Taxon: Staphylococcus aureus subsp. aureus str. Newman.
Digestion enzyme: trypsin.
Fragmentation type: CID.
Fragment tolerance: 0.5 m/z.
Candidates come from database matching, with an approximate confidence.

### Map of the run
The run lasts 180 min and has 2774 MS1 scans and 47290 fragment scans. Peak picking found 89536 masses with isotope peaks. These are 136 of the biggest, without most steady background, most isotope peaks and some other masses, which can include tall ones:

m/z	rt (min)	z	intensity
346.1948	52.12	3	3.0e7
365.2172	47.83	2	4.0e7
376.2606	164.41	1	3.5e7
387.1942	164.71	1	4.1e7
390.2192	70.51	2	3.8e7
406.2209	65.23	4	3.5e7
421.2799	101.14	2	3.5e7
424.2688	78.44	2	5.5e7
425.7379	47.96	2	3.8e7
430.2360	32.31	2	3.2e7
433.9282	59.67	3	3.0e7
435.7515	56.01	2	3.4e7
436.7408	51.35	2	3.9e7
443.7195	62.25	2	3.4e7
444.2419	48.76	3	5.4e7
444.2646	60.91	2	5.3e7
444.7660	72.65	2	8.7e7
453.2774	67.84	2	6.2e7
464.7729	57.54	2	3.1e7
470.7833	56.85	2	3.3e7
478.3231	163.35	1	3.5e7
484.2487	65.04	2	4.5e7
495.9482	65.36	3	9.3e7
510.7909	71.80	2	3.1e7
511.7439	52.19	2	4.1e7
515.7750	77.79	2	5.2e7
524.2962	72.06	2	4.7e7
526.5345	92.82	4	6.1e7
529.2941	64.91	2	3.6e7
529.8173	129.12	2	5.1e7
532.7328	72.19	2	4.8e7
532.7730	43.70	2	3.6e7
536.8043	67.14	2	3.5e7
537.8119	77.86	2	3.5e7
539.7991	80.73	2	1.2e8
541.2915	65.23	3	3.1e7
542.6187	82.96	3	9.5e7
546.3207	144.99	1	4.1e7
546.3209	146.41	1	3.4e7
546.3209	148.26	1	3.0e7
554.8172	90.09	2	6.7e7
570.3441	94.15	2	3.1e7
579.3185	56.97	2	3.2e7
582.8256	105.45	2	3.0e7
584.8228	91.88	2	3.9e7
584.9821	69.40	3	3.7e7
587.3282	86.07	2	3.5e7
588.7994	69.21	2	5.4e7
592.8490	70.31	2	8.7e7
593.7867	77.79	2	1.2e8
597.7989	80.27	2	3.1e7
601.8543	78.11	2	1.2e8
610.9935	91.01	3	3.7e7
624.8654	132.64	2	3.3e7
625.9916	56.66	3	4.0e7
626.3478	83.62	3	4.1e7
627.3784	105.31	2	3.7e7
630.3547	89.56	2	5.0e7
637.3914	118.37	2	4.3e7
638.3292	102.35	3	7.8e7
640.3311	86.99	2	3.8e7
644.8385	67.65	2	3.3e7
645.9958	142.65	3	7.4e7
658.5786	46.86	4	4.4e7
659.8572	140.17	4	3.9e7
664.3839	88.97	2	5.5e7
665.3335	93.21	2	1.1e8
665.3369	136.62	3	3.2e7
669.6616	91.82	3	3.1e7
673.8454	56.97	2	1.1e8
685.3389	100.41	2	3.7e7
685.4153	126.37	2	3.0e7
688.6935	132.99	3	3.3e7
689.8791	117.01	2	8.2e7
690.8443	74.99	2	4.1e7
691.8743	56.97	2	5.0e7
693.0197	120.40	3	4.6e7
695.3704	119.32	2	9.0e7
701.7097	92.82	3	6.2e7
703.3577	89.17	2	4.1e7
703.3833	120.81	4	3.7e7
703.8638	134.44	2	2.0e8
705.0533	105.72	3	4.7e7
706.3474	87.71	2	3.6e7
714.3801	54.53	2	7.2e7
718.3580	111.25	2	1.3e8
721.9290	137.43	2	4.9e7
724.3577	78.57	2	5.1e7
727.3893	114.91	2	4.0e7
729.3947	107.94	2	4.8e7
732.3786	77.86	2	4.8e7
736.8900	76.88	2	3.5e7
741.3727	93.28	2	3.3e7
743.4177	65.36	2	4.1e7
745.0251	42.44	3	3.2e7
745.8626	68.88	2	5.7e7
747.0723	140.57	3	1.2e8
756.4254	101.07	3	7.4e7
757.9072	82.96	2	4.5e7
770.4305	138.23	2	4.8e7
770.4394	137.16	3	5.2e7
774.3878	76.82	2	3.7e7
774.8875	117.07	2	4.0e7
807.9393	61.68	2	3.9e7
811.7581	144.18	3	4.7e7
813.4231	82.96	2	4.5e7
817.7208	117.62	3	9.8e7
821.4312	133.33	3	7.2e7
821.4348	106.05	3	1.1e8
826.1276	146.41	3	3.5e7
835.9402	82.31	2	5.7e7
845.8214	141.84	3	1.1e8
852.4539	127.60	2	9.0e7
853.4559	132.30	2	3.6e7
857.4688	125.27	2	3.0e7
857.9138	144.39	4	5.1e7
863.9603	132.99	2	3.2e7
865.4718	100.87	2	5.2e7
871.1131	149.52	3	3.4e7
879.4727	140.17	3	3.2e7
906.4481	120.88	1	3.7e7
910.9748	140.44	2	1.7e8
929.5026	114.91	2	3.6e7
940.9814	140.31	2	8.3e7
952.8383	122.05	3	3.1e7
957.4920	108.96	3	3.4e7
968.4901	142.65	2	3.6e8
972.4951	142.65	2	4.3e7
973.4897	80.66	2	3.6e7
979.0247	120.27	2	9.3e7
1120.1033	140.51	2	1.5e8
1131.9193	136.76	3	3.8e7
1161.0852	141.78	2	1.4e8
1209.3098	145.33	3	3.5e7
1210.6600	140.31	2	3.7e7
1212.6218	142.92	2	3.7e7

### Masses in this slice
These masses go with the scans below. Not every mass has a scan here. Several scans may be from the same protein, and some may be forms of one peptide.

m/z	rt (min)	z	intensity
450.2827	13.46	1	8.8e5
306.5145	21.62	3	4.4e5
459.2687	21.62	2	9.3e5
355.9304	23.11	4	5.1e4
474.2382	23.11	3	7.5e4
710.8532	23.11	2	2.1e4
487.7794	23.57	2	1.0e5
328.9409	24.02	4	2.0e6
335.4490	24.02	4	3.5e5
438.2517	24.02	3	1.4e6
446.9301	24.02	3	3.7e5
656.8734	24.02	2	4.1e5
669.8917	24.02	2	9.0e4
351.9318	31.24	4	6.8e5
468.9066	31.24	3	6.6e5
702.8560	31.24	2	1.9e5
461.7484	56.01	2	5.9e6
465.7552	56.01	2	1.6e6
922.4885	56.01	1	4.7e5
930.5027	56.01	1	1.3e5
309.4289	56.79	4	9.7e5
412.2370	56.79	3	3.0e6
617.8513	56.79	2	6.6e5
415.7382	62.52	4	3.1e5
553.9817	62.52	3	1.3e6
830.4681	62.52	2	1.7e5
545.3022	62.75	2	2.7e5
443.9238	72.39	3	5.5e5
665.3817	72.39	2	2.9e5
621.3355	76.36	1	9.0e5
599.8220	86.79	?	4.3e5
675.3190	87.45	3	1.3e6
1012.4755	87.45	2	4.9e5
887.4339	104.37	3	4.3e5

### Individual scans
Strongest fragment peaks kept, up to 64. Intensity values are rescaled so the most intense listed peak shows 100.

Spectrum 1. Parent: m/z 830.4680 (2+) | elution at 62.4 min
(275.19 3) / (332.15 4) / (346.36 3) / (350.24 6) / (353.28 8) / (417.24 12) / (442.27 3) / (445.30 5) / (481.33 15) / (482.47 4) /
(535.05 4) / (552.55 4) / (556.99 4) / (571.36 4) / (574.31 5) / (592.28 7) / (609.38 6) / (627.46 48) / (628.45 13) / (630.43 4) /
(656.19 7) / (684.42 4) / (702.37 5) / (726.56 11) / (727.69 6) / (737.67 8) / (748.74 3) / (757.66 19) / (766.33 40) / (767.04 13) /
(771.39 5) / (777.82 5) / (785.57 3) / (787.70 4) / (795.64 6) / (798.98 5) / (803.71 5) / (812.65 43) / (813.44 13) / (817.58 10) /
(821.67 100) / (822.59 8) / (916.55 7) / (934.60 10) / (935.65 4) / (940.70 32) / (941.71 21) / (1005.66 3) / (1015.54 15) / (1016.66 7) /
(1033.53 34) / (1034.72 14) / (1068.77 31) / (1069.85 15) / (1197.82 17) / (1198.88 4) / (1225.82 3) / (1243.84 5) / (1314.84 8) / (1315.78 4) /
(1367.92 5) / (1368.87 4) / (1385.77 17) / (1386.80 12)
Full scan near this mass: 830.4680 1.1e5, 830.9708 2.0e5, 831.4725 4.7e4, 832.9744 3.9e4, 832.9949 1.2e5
Proposed peptides:
1. EGYLEKDVVPIAAKK, 0.99
Matched peaks: p-H2O^2 (821.67), y6 (627.46), y14^2 (766.33), b9 (1033.53), y9 (940.70), y10 (1068.77), y9 iso1 (941.71), y11 (1197.82), b13 (1385.77), b9-H2O (1015.54), y10 iso1 (1069.85), b9 iso1 (1034.72), y6 iso1 (628.45), b13 iso1 (1386.80), y4 (417.24), y7 (726.56), b8 (934.60), b7-H2O (817.58), b12 (1314.84), y13^2 (737.67), y12^2 (656.19), b8-H2O (916.55), b5 (592.28), y7 iso1 (727.69), b3 (350.24), b11 (1243.84), b4-H2O (445.30), b6-H2O (702.37), b5-H2O (574.31), b13-H2O (1367.92), b8 iso1 (935.65), y11 iso1 (1198.88), b12 iso1 (1315.78), b3-H2O (332.15), y10^2 (535.05), y3 (346.36), a9 (1005.66), b11-H2O (1225.82), y2 (275.19)

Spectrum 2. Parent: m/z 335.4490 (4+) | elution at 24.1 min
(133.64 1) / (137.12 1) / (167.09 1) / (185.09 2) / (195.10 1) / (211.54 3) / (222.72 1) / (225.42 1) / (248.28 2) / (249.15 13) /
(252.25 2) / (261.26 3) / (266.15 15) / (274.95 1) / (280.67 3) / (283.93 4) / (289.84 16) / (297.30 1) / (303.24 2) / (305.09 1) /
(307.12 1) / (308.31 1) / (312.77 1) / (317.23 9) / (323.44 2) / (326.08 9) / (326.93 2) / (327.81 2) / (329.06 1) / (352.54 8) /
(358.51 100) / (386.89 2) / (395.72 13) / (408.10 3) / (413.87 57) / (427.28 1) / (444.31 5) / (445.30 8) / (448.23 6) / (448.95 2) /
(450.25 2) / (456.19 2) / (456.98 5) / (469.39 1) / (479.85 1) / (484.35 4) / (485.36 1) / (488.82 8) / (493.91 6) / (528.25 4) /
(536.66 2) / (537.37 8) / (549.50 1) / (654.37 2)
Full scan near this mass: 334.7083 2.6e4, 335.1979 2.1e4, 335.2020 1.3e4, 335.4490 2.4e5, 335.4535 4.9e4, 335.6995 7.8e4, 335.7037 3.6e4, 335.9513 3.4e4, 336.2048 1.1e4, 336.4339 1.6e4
Proposed peptides:
1. VR[Label:13C(6)15N(4)]PSVK[Label:13C(6)15N(2)]PIC[Carbamidomethyl]EK[Label:13C(6)15N(2)], 0.99
Matched peaks: y9^3 (358.51), y10^3 (413.87), b2 or y2-H2O (266.15), y6^2 or b10^3 (395.72), b2-NH3 (249.15), y9^2 (537.37), y8^2 (488.82), y7^2 (445.30), b8^2 (448.23), y3 (444.31), y5^2 (327.81), b4 (450.25), y5 (654.37)

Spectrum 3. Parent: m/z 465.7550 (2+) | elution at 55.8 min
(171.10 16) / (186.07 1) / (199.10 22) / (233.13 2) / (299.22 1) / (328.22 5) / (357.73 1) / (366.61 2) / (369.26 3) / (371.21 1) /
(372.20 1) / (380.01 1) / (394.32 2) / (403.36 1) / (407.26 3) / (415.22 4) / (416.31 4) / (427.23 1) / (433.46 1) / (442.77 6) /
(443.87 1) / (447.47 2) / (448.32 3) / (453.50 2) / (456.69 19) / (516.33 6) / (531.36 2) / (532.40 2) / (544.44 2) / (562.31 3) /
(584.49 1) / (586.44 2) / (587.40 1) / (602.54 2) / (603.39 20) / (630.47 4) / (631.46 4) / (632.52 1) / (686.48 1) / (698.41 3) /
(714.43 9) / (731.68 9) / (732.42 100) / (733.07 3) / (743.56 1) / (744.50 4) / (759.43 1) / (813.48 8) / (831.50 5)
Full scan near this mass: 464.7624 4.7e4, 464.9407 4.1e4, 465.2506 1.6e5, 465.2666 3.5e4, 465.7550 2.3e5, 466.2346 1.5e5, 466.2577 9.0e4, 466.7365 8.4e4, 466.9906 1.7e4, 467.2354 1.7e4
Proposed peptides:
1. VVESFK[Label:13C(6)15N(2)]DV, 0.99
Matched peaks: y6 (732.42), b2 (199.10), y5 (603.39), p-H2O^2 (456.69), a2 (171.10), y6-H2O (714.43), y4 (516.33), y7 (831.50), b3 (328.22), y7^2 (416.31), b4 (415.22), y3 (369.26), b5 (562.31), b6 (698.41)

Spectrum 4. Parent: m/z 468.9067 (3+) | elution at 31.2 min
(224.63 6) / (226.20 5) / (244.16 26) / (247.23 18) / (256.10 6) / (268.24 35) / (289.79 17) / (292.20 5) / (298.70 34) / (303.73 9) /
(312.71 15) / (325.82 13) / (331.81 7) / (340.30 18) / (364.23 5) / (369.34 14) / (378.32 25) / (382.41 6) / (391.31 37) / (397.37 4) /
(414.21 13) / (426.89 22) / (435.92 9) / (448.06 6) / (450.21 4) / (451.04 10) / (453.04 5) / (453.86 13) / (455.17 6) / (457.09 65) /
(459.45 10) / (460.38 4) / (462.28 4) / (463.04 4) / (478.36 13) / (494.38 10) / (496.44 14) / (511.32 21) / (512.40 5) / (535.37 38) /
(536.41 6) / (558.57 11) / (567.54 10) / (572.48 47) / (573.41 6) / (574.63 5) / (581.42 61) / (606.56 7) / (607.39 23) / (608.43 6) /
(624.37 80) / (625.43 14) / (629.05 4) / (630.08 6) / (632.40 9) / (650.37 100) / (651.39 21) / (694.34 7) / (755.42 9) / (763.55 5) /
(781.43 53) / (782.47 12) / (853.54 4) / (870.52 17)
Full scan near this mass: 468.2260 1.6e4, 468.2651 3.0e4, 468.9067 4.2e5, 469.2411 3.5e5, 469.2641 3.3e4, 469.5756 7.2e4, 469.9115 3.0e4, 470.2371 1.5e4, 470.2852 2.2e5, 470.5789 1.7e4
Proposed peptides:
1. QREPLMDGPHPK, 0.99
Matched peaks: y6 (650.37), b5 (624.37), b10^2 (581.42), y7 (781.43), b10-H2O^2 (572.48), y5 (535.37), y7^2 (391.31), y5^2 or b2-NH3 (268.24), y2 (244.16), b6^2 (378.32), b5-NH3 (607.39), y6 iso1 (651.39), b4 (511.32), b7 (870.52), b5^2 (312.71), y9^2 (496.44), b5 iso1 (625.43), b6-H2O^2 (369.34), y4 (478.36), y6^2 (325.82), b3 (414.21), y7 iso1 (782.47), b4-NH3 (494.38), b6 (755.42), y6-H2O (632.40), b7^2 (435.92), b5-NH3 iso1 (608.43), y5 iso1 (536.41), y2-H2O (226.20), y3-NH3 (364.23), b4 iso1 (512.40)

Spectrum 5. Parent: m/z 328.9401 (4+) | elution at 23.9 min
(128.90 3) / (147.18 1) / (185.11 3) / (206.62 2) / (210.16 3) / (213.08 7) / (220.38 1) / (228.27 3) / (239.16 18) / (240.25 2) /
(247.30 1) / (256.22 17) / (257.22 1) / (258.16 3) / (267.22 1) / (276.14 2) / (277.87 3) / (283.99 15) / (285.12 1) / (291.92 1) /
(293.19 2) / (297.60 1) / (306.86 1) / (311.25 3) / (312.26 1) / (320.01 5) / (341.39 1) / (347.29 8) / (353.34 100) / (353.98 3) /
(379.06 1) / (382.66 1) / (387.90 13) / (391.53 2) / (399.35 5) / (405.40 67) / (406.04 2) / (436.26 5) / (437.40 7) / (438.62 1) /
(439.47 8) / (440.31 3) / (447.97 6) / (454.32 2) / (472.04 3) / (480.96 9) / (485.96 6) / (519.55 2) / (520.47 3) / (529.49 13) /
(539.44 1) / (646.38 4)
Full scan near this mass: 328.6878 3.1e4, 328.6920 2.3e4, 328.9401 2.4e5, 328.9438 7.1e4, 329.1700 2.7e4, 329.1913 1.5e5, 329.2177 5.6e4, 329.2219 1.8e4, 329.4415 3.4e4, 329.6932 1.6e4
Proposed peptides:
1. VRPSVKPIC[Carbamidomethyl]EK, 0.99
Matched peaks: b3 or y9^3 (353.34), y10^3 (405.40), b2-NH3 (239.16), b2 (256.22), y6^2 (387.90), y9^2 (529.49), y8^2 (480.96), b8^2 (439.47), y7^2 (437.40), y3 (436.26), y5 (646.38), y2-H2O (258.16), a2 (228.27), y2 (276.14), b9^2 (519.55)

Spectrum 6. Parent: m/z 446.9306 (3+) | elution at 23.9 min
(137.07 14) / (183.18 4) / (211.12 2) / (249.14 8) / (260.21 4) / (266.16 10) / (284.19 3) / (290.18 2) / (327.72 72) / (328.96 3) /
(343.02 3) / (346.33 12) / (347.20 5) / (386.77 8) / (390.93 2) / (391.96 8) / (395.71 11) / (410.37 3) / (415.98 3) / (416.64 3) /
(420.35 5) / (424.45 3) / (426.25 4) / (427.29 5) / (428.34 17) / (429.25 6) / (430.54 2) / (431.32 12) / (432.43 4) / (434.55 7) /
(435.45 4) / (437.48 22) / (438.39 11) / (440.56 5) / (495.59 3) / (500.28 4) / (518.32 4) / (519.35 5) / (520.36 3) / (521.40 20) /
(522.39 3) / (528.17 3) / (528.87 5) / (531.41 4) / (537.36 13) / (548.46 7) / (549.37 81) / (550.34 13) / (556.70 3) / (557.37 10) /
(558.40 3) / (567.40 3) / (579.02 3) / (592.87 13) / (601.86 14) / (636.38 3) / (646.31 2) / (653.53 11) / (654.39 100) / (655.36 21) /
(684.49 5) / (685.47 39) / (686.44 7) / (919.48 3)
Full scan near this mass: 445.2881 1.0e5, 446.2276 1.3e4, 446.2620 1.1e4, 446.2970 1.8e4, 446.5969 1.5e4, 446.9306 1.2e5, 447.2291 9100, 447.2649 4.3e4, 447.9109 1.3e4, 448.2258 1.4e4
Same neutral mass as scan 2, at another charge and at about the same time. Recurring here: scan 2's y5, y5^2 and y9^2.
Proposed peptides:
1. VR[Label:13C(6)15N(4)]PSVK[Label:13C(6)15N(2)]PIC[Carbamidomethyl]EK[Label:13C(6)15N(2)], 0.99
Matched peaks: y5 (654.39), b5 (549.37), y5^2 (327.72), b6 (685.47), y5 iso1 (655.36), a5 (521.40), y1-H2O (137.07), b10^2 (592.87), b5 iso1 (550.34), y9^2 (537.36), b3-NH3 (346.33), y6^2 (395.71), y4 (557.37), b2-NH3 (249.14), b7^2 (391.96), b6 iso1 (686.44), y3-H2O (426.25), y5-H2O (636.38), y4 iso1 (558.40), y2 (284.19)

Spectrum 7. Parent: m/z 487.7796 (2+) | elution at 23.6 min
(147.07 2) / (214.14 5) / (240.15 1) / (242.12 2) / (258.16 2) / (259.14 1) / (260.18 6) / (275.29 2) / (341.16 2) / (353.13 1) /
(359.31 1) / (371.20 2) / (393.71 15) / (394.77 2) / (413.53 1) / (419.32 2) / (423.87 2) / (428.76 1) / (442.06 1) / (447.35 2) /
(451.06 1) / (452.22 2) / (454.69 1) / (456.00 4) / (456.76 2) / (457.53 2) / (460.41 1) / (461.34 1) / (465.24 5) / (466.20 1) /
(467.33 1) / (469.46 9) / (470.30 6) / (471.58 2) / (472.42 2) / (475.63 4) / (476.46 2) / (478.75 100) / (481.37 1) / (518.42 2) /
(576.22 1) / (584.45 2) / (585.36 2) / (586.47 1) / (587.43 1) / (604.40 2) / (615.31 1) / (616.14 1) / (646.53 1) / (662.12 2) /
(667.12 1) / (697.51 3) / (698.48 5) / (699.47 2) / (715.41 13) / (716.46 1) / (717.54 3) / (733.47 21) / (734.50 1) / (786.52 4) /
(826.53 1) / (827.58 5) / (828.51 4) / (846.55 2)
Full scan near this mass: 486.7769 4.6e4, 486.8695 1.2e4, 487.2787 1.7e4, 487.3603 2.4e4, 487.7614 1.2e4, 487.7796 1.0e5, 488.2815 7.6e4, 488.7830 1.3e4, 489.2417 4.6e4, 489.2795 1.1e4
Proposed peptides:
1. [Carbamidomethyl]-ALSKEEIK, 0.85
Matched peaks: p-H2O^2 (478.75), y6 (733.47), b6 (715.41), y2 (260.18), b6-NH3 (698.48), a2 (214.14), b6-H2O (697.51), y7 (846.55), b2 (242.12), y4 (518.42), b6-NH3 iso1 (699.47), y6 iso1 (734.50)

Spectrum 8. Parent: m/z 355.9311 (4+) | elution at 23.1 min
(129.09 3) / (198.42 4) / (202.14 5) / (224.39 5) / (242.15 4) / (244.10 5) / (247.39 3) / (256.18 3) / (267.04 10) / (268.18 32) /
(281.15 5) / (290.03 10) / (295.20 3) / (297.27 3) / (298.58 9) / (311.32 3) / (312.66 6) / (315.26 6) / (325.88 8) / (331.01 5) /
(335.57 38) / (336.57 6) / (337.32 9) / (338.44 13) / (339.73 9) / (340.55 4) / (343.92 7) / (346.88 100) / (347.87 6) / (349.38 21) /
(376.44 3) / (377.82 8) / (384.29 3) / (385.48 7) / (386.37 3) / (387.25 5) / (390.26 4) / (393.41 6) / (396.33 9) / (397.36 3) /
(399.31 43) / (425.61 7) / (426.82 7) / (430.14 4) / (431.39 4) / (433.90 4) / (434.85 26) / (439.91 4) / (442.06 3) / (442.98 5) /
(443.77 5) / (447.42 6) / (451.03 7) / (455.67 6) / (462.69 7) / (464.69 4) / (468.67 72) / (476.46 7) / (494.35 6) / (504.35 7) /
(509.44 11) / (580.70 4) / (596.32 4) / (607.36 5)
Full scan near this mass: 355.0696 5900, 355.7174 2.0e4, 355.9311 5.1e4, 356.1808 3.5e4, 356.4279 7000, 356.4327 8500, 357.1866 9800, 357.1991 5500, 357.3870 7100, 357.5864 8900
Proposed peptides:
1. QREPLM[Oxidation]DGPHPK, 0.99
Matched peaks: y7^2 (399.31), y5^2 or b2-NH3 (268.18), b7-H2O^2 (434.85), b3-H2O (396.33), y2 (244.10), b3-H2O iso1 (397.36)

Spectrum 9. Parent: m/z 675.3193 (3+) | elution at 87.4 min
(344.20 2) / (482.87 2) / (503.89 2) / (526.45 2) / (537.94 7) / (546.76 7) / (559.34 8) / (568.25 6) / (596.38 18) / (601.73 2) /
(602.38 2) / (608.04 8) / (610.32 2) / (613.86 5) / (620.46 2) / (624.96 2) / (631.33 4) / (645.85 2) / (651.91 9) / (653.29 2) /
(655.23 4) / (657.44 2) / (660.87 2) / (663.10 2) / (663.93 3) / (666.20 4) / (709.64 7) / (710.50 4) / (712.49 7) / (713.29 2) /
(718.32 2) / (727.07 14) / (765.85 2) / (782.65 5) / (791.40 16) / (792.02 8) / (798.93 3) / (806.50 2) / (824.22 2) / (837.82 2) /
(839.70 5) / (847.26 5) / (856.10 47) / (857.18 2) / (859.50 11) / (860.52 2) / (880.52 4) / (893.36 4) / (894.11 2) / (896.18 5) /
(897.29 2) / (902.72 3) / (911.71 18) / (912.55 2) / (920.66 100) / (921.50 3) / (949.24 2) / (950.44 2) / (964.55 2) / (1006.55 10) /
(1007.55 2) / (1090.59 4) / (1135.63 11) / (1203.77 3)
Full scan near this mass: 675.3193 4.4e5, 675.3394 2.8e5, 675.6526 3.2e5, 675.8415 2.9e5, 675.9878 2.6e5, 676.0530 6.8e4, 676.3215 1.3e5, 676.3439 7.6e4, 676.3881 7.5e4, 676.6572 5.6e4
Proposed peptides:
1. ALEEENFVQFHTATMEK, 0.90
Matched peaks: y15^2 (920.66), y14^2 (856.10), y15-H2O^2 or y15-NH3^2 (911.71), y10^2 (596.38), y13^2 (791.40), y12^2 (727.07), y16^3 (651.91), y9^2 (546.76)

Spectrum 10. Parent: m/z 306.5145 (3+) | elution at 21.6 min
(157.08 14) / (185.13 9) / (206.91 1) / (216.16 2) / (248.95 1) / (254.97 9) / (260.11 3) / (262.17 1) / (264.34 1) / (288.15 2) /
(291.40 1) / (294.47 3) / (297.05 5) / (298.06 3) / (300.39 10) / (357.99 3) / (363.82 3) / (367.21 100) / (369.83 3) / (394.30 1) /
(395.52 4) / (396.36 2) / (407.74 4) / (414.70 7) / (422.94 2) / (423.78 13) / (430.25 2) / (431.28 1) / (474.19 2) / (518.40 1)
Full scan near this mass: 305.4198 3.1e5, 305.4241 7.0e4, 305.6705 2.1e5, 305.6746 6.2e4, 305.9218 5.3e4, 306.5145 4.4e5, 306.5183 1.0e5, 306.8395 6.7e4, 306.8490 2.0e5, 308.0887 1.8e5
Proposed peptides:
1. ALSKEEIK, 0.90
Matched peaks: y6^2 (367.21), a2 (157.08), y7^2 (423.78), b2 (185.13), y2 (260.11)

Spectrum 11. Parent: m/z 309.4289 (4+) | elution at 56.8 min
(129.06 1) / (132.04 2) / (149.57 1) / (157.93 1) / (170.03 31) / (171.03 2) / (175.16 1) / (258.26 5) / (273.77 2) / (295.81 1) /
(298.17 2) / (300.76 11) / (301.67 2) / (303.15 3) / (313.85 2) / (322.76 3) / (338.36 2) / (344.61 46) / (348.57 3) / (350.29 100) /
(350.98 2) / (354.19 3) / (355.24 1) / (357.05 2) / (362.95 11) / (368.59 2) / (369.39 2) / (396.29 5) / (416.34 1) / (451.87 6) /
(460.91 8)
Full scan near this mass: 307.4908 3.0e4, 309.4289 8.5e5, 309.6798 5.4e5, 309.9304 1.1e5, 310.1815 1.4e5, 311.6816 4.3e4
Proposed peptides:
1. WKEFEVIKR, 0.99
Matched peaks: y8^3 (350.29), y7^2 (460.91), y4^2 (258.26), y6^2 (396.29), y5^2 (322.76), y2 (303.15)

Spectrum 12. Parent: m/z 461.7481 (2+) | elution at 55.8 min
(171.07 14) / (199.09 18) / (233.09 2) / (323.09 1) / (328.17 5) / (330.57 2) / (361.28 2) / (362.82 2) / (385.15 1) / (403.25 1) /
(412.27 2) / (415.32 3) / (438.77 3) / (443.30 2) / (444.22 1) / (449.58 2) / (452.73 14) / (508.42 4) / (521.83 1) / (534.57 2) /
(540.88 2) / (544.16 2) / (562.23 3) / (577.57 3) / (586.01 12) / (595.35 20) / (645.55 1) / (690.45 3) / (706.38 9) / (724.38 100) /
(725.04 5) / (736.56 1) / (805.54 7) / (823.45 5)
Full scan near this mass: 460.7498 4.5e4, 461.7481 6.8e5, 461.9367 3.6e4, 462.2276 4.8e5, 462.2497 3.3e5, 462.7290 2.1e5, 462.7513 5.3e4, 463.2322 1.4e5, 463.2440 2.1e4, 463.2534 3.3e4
Compared with scan 3, the neutral mass is about 8.01 Da lighter. Shared peaks include that scan's b2, b3, b4 and b5. Moved by the same mass: scan 3's b6 to 690.45, y3 to 361.28, y4 to 508.42, y5 to 595.35, y6 to 724.38.
Proposed peptides:
1. VVESFKDV, 0.99
Matched peaks: y6 (724.38), y5 (595.35), b2 (199.09), a2 (171.07), p-H2O^2 (452.73), y6-H2O (706.38), y7 (823.45), b3 (328.17), y4 (508.42), b5 (562.23), b6 (690.45), b4 (415.32), y3 (361.28), b5-H2O (544.16), y2 (233.09)

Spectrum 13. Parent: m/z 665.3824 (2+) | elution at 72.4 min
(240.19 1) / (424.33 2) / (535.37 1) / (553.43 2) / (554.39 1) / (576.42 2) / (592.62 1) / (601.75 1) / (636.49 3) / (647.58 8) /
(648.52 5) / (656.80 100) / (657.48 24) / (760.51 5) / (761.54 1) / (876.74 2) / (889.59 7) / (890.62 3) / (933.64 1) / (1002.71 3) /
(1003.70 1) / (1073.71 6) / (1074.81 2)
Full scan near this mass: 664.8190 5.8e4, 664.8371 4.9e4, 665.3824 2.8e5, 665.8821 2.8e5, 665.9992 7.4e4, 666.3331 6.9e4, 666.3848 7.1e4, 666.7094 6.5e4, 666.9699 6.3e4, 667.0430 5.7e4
Proposed peptides:
1. QKAIEIANAMLK, 0.99
Matched peaks: p-H2O^2 (656.80), y6 (647.58), y8 (889.59), y10 (1073.71), y7 (760.51), y9 (1002.71), y8 iso1 (890.62), y10 iso1 (1074.81), b4-NH3 (424.33), y5 (576.42), b5-NH3 (553.43), y7 iso1 (761.54), y9 iso1 (1003.70), b2-NH3 (240.19)

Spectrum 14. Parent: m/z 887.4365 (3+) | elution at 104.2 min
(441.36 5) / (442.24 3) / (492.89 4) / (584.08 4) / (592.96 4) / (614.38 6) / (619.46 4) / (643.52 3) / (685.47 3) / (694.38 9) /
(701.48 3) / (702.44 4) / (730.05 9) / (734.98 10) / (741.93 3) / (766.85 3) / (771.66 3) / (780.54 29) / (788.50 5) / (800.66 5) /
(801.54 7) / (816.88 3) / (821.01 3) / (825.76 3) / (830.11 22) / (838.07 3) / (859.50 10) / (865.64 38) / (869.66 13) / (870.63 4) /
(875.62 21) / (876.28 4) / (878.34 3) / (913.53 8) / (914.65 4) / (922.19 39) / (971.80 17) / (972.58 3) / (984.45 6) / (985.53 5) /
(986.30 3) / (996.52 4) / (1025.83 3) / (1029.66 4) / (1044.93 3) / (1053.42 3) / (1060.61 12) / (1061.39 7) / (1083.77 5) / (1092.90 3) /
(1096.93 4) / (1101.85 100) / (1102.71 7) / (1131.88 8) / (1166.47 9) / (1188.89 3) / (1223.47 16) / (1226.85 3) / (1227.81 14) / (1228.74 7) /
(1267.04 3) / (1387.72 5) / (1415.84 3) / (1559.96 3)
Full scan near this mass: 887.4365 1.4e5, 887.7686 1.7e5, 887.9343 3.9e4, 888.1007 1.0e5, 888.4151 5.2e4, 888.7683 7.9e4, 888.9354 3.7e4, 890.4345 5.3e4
Proposed peptides:
1. VLASATILSLMLVGC[Carbamidomethyl]SNGGNDESSHK, 0.30
Matched peaks: b22^2 (1101.85), b17^2 (865.64), y6 (702.44)

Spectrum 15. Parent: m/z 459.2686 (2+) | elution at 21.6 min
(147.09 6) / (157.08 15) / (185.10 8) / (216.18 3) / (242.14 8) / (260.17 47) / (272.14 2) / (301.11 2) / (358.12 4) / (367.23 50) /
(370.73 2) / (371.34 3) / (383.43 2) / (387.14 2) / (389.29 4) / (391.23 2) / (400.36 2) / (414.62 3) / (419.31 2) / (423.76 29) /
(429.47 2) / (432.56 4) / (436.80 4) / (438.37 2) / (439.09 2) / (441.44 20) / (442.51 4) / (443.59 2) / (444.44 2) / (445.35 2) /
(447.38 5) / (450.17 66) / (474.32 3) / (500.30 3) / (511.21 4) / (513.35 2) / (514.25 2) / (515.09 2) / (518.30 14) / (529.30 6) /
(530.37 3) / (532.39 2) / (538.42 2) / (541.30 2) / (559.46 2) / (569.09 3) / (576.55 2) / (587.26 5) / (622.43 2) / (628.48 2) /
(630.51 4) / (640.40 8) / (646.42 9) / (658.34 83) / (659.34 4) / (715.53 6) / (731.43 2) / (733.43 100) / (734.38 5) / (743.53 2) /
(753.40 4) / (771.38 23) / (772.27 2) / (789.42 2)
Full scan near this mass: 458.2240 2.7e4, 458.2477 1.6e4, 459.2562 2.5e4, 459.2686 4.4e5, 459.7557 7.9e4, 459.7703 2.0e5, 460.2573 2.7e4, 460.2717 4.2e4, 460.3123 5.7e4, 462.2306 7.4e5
The same neutral mass as scan 10, in a different charge state and at about the same time. The peaks in common include scan 10's b2, y2, y6^2 and y7^2.
Proposed peptides:
1. ALSKEEIK, 0.99
Matched peaks: y6 (733.43), b6 (658.34), p-H2O^2 (450.17), y6^2 (367.23), y2 (260.17), y7^2 (423.76), b7 (771.38), a2 (157.08), y4 (518.30), y5 (646.42), y2-H2O (242.14), b2 (185.10), b6-H2O (640.40), b5 (529.30), y1 (147.09), y6 iso1 (734.38), b7-H2O (753.40), b5-H2O (511.21), y3 (389.29), b6 iso1 (659.34), b5 iso1 (530.37), y4-H2O (500.30), b4 (400.36), b7 iso1 (772.27)

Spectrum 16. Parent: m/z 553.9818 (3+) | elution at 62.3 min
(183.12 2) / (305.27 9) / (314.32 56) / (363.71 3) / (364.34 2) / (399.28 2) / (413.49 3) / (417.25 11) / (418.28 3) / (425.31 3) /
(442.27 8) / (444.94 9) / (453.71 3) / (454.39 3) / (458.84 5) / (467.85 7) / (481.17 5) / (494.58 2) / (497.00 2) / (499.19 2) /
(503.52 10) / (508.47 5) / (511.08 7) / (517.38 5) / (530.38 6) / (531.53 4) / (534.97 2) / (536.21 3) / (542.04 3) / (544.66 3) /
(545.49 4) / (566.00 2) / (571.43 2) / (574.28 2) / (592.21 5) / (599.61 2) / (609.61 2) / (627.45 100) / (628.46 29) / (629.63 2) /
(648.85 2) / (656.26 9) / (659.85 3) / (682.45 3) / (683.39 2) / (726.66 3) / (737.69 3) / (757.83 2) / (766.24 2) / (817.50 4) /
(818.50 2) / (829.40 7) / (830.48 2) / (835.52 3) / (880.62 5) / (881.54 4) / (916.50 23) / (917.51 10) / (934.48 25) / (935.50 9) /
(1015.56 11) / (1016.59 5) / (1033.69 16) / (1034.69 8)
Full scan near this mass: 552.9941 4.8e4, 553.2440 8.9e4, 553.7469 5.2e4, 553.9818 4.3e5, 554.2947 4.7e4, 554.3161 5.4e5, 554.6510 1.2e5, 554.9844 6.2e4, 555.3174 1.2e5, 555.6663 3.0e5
The same neutral mass as scan 1, in a different charge state and at about the same time. Recurring here: scan 1's b5, b8, b9, y4, y6, y10^2, y12^2 and y13^2.
Proposed peptides:
1. EGYLEKDVVPIAAKK, 0.99
Matched peaks: y6 (627.45), y9^3 or y6^2 (314.32), y6 iso1 (628.46), b8 (934.48), b8-H2O (916.50), b9 (1033.69), b9-H2O (1015.56), y4 (417.25), b8-H2O iso1 (917.51), b8 iso1 (935.50), y12^2 (656.26), b9 iso1 (1034.69), b8^2 (467.85), y5 (530.38), b9^2 (517.38), b9-H2O iso1 (1016.59), b5 (592.21), y7^2 (363.71), y8^2 (413.49), y13^2 (737.69), b7 (835.52), y10^2 (534.97), b5-H2O (574.28), b10^2 (566.00)

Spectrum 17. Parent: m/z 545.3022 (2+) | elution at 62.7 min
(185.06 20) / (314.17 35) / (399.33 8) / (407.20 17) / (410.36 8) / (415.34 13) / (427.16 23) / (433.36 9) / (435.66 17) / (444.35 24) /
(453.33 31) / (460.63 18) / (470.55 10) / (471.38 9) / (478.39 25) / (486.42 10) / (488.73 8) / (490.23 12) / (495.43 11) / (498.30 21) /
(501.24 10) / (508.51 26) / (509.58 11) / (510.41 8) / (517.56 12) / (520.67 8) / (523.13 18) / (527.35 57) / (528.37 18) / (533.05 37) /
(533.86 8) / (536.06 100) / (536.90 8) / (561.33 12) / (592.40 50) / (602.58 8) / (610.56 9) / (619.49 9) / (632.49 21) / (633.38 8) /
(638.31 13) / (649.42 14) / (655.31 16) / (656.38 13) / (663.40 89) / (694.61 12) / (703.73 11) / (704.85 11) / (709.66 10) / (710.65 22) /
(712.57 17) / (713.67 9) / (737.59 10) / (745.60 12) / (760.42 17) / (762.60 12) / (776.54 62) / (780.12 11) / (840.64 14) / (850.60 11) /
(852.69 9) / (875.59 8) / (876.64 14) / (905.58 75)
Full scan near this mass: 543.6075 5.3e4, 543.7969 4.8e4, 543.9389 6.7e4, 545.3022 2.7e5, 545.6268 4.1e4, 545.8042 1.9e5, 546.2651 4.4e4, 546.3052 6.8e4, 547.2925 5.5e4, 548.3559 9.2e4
Proposed peptides:
1. AIEIANAM[Oxidation]LK, 0.99
Matched peaks: p-H2O^2 (536.06), y6 (663.40), y8 (905.58), y7 (776.54), y5 (592.40), b3 (314.17), y8^2 (453.33), y4 (478.39), b4 (427.16), b5 (498.30), b2 (185.06), y3 (407.20), a4 (399.33)

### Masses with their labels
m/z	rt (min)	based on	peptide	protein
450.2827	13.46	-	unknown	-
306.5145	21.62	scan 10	ALSKEEIK	DUF2188 domain-containing protein (A0A0H3KIU5)
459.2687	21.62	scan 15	ALSKEEIK	DUF2188 domain-containing protein (A0A0H3KIU5)
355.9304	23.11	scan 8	QREPLM[Oxidation]DGPHPK	DUF2188 domain-containing protein (A0A0H3KIU5)
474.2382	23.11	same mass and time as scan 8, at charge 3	QREPLM[Oxidation]DGPHPK	DUF2188 domain-containing protein (A0A0H3KIU5)
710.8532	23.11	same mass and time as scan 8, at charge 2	QREPLM[Oxidation]DGPHPK	DUF2188 domain-containing protein (A0A0H3KIU5)
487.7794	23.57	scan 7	[Carbamidomethyl]-ALSKEEIK	DUF2188 domain-containing protein (A0A0H3KIU5)
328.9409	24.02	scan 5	VRPSVKPIC[Carbamidomethyl]EK	rpmJ
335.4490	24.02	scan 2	VR[Label:13C(6)15N(4)]PSVK[Label:13C(6)15N(2)]PIC[Carbamidomethyl]EK[Label:13C(6)15N(2)]	rpmJ
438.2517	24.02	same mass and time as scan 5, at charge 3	VRPSVKPIC[Carbamidomethyl]EK	rpmJ
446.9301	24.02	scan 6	VR[Label:13C(6)15N(4)]PSVK[Label:13C(6)15N(2)]PIC[Carbamidomethyl]EK[Label:13C(6)15N(2)]	rpmJ
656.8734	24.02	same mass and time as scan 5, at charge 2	VRPSVKPIC[Carbamidomethyl]EK	rpmJ
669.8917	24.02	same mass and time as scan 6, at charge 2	VR[Label:13C(6)15N(4)]PSVK[Label:13C(6)15N(2)]PIC[Carbamidomethyl]EK[Label:13C(6)15N(2)]	rpmJ
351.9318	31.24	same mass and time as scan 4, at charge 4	QREPLMDGPHPK	DUF2188 domain-containing protein (A0A0H3KIU5)
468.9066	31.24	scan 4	QREPLMDGPHPK	DUF2188 domain-containing protein (A0A0H3KIU5)
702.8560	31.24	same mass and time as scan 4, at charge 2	QREPLMDGPHPK	DUF2188 domain-containing protein (A0A0H3KIU5)
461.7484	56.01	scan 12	VVESFKDV	DUF2188 domain-containing protein (A0A0H3KIU5)
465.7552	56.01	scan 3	VVESFK[Label:13C(6)15N(2)]DV	DUF2188 domain-containing protein (A0A0H3KIU5)
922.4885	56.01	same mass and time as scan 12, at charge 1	VVESFKDV	DUF2188 domain-containing protein (A0A0H3KIU5)
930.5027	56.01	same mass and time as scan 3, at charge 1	VVESFK[Label:13C(6)15N(2)]DV	DUF2188 domain-containing protein (A0A0H3KIU5)
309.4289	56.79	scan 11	WKEFEVIKR	DUF2188 domain-containing protein (A0A0H3KIU5)
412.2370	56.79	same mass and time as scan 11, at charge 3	WKEFEVIKR	DUF2188 domain-containing protein (A0A0H3KIU5)
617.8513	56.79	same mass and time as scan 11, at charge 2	WKEFEVIKR	DUF2188 domain-containing protein (A0A0H3KIU5)
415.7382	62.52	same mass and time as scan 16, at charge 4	EGYLEKDVVPIAAKK	DUF2188 domain-containing protein (A0A0H3KIU5)
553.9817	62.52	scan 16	EGYLEKDVVPIAAKK	DUF2188 domain-containing protein (A0A0H3KIU5)
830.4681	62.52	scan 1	EGYLEKDVVPIAAKK	DUF2188 domain-containing protein (A0A0H3KIU5)
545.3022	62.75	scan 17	AIEIANAM[Oxidation]LK	DUF2188 domain-containing protein (A0A0H3KIU5)
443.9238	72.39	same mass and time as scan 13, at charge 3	QKAIEIANAMLK	DUF2188 domain-containing protein (A0A0H3KIU5)
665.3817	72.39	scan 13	QKAIEIANAMLK	DUF2188 domain-containing protein (A0A0H3KIU5)
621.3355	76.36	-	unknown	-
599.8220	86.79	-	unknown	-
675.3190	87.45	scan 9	ALEEENFVQFHTATMEK	DUF2188 domain-containing protein (A0A0H3KIU5)
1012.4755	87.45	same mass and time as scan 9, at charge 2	ALEEENFVQFHTATMEK	DUF2188 domain-containing protein (A0A0H3KIU5)
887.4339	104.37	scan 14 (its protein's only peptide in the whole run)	VLASATILSLMLVGC[Carbamidomethyl]SNGGNDESSHK (only a guess)	Lipoprotein (A0A7Z1N6E7), if the peptide is right (rests on one peptide)

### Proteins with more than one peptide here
- Scans 1, 3, 4, 7, 8, 9, 10, 11, 12, 13, 15, 16 and 17: 8 peptides of DUF2188 domain-containing protein (NWMN_2406, A0A0H3KIU5). These scans cover residues 36-71, 78-102 and 143-162 of its 162 residues.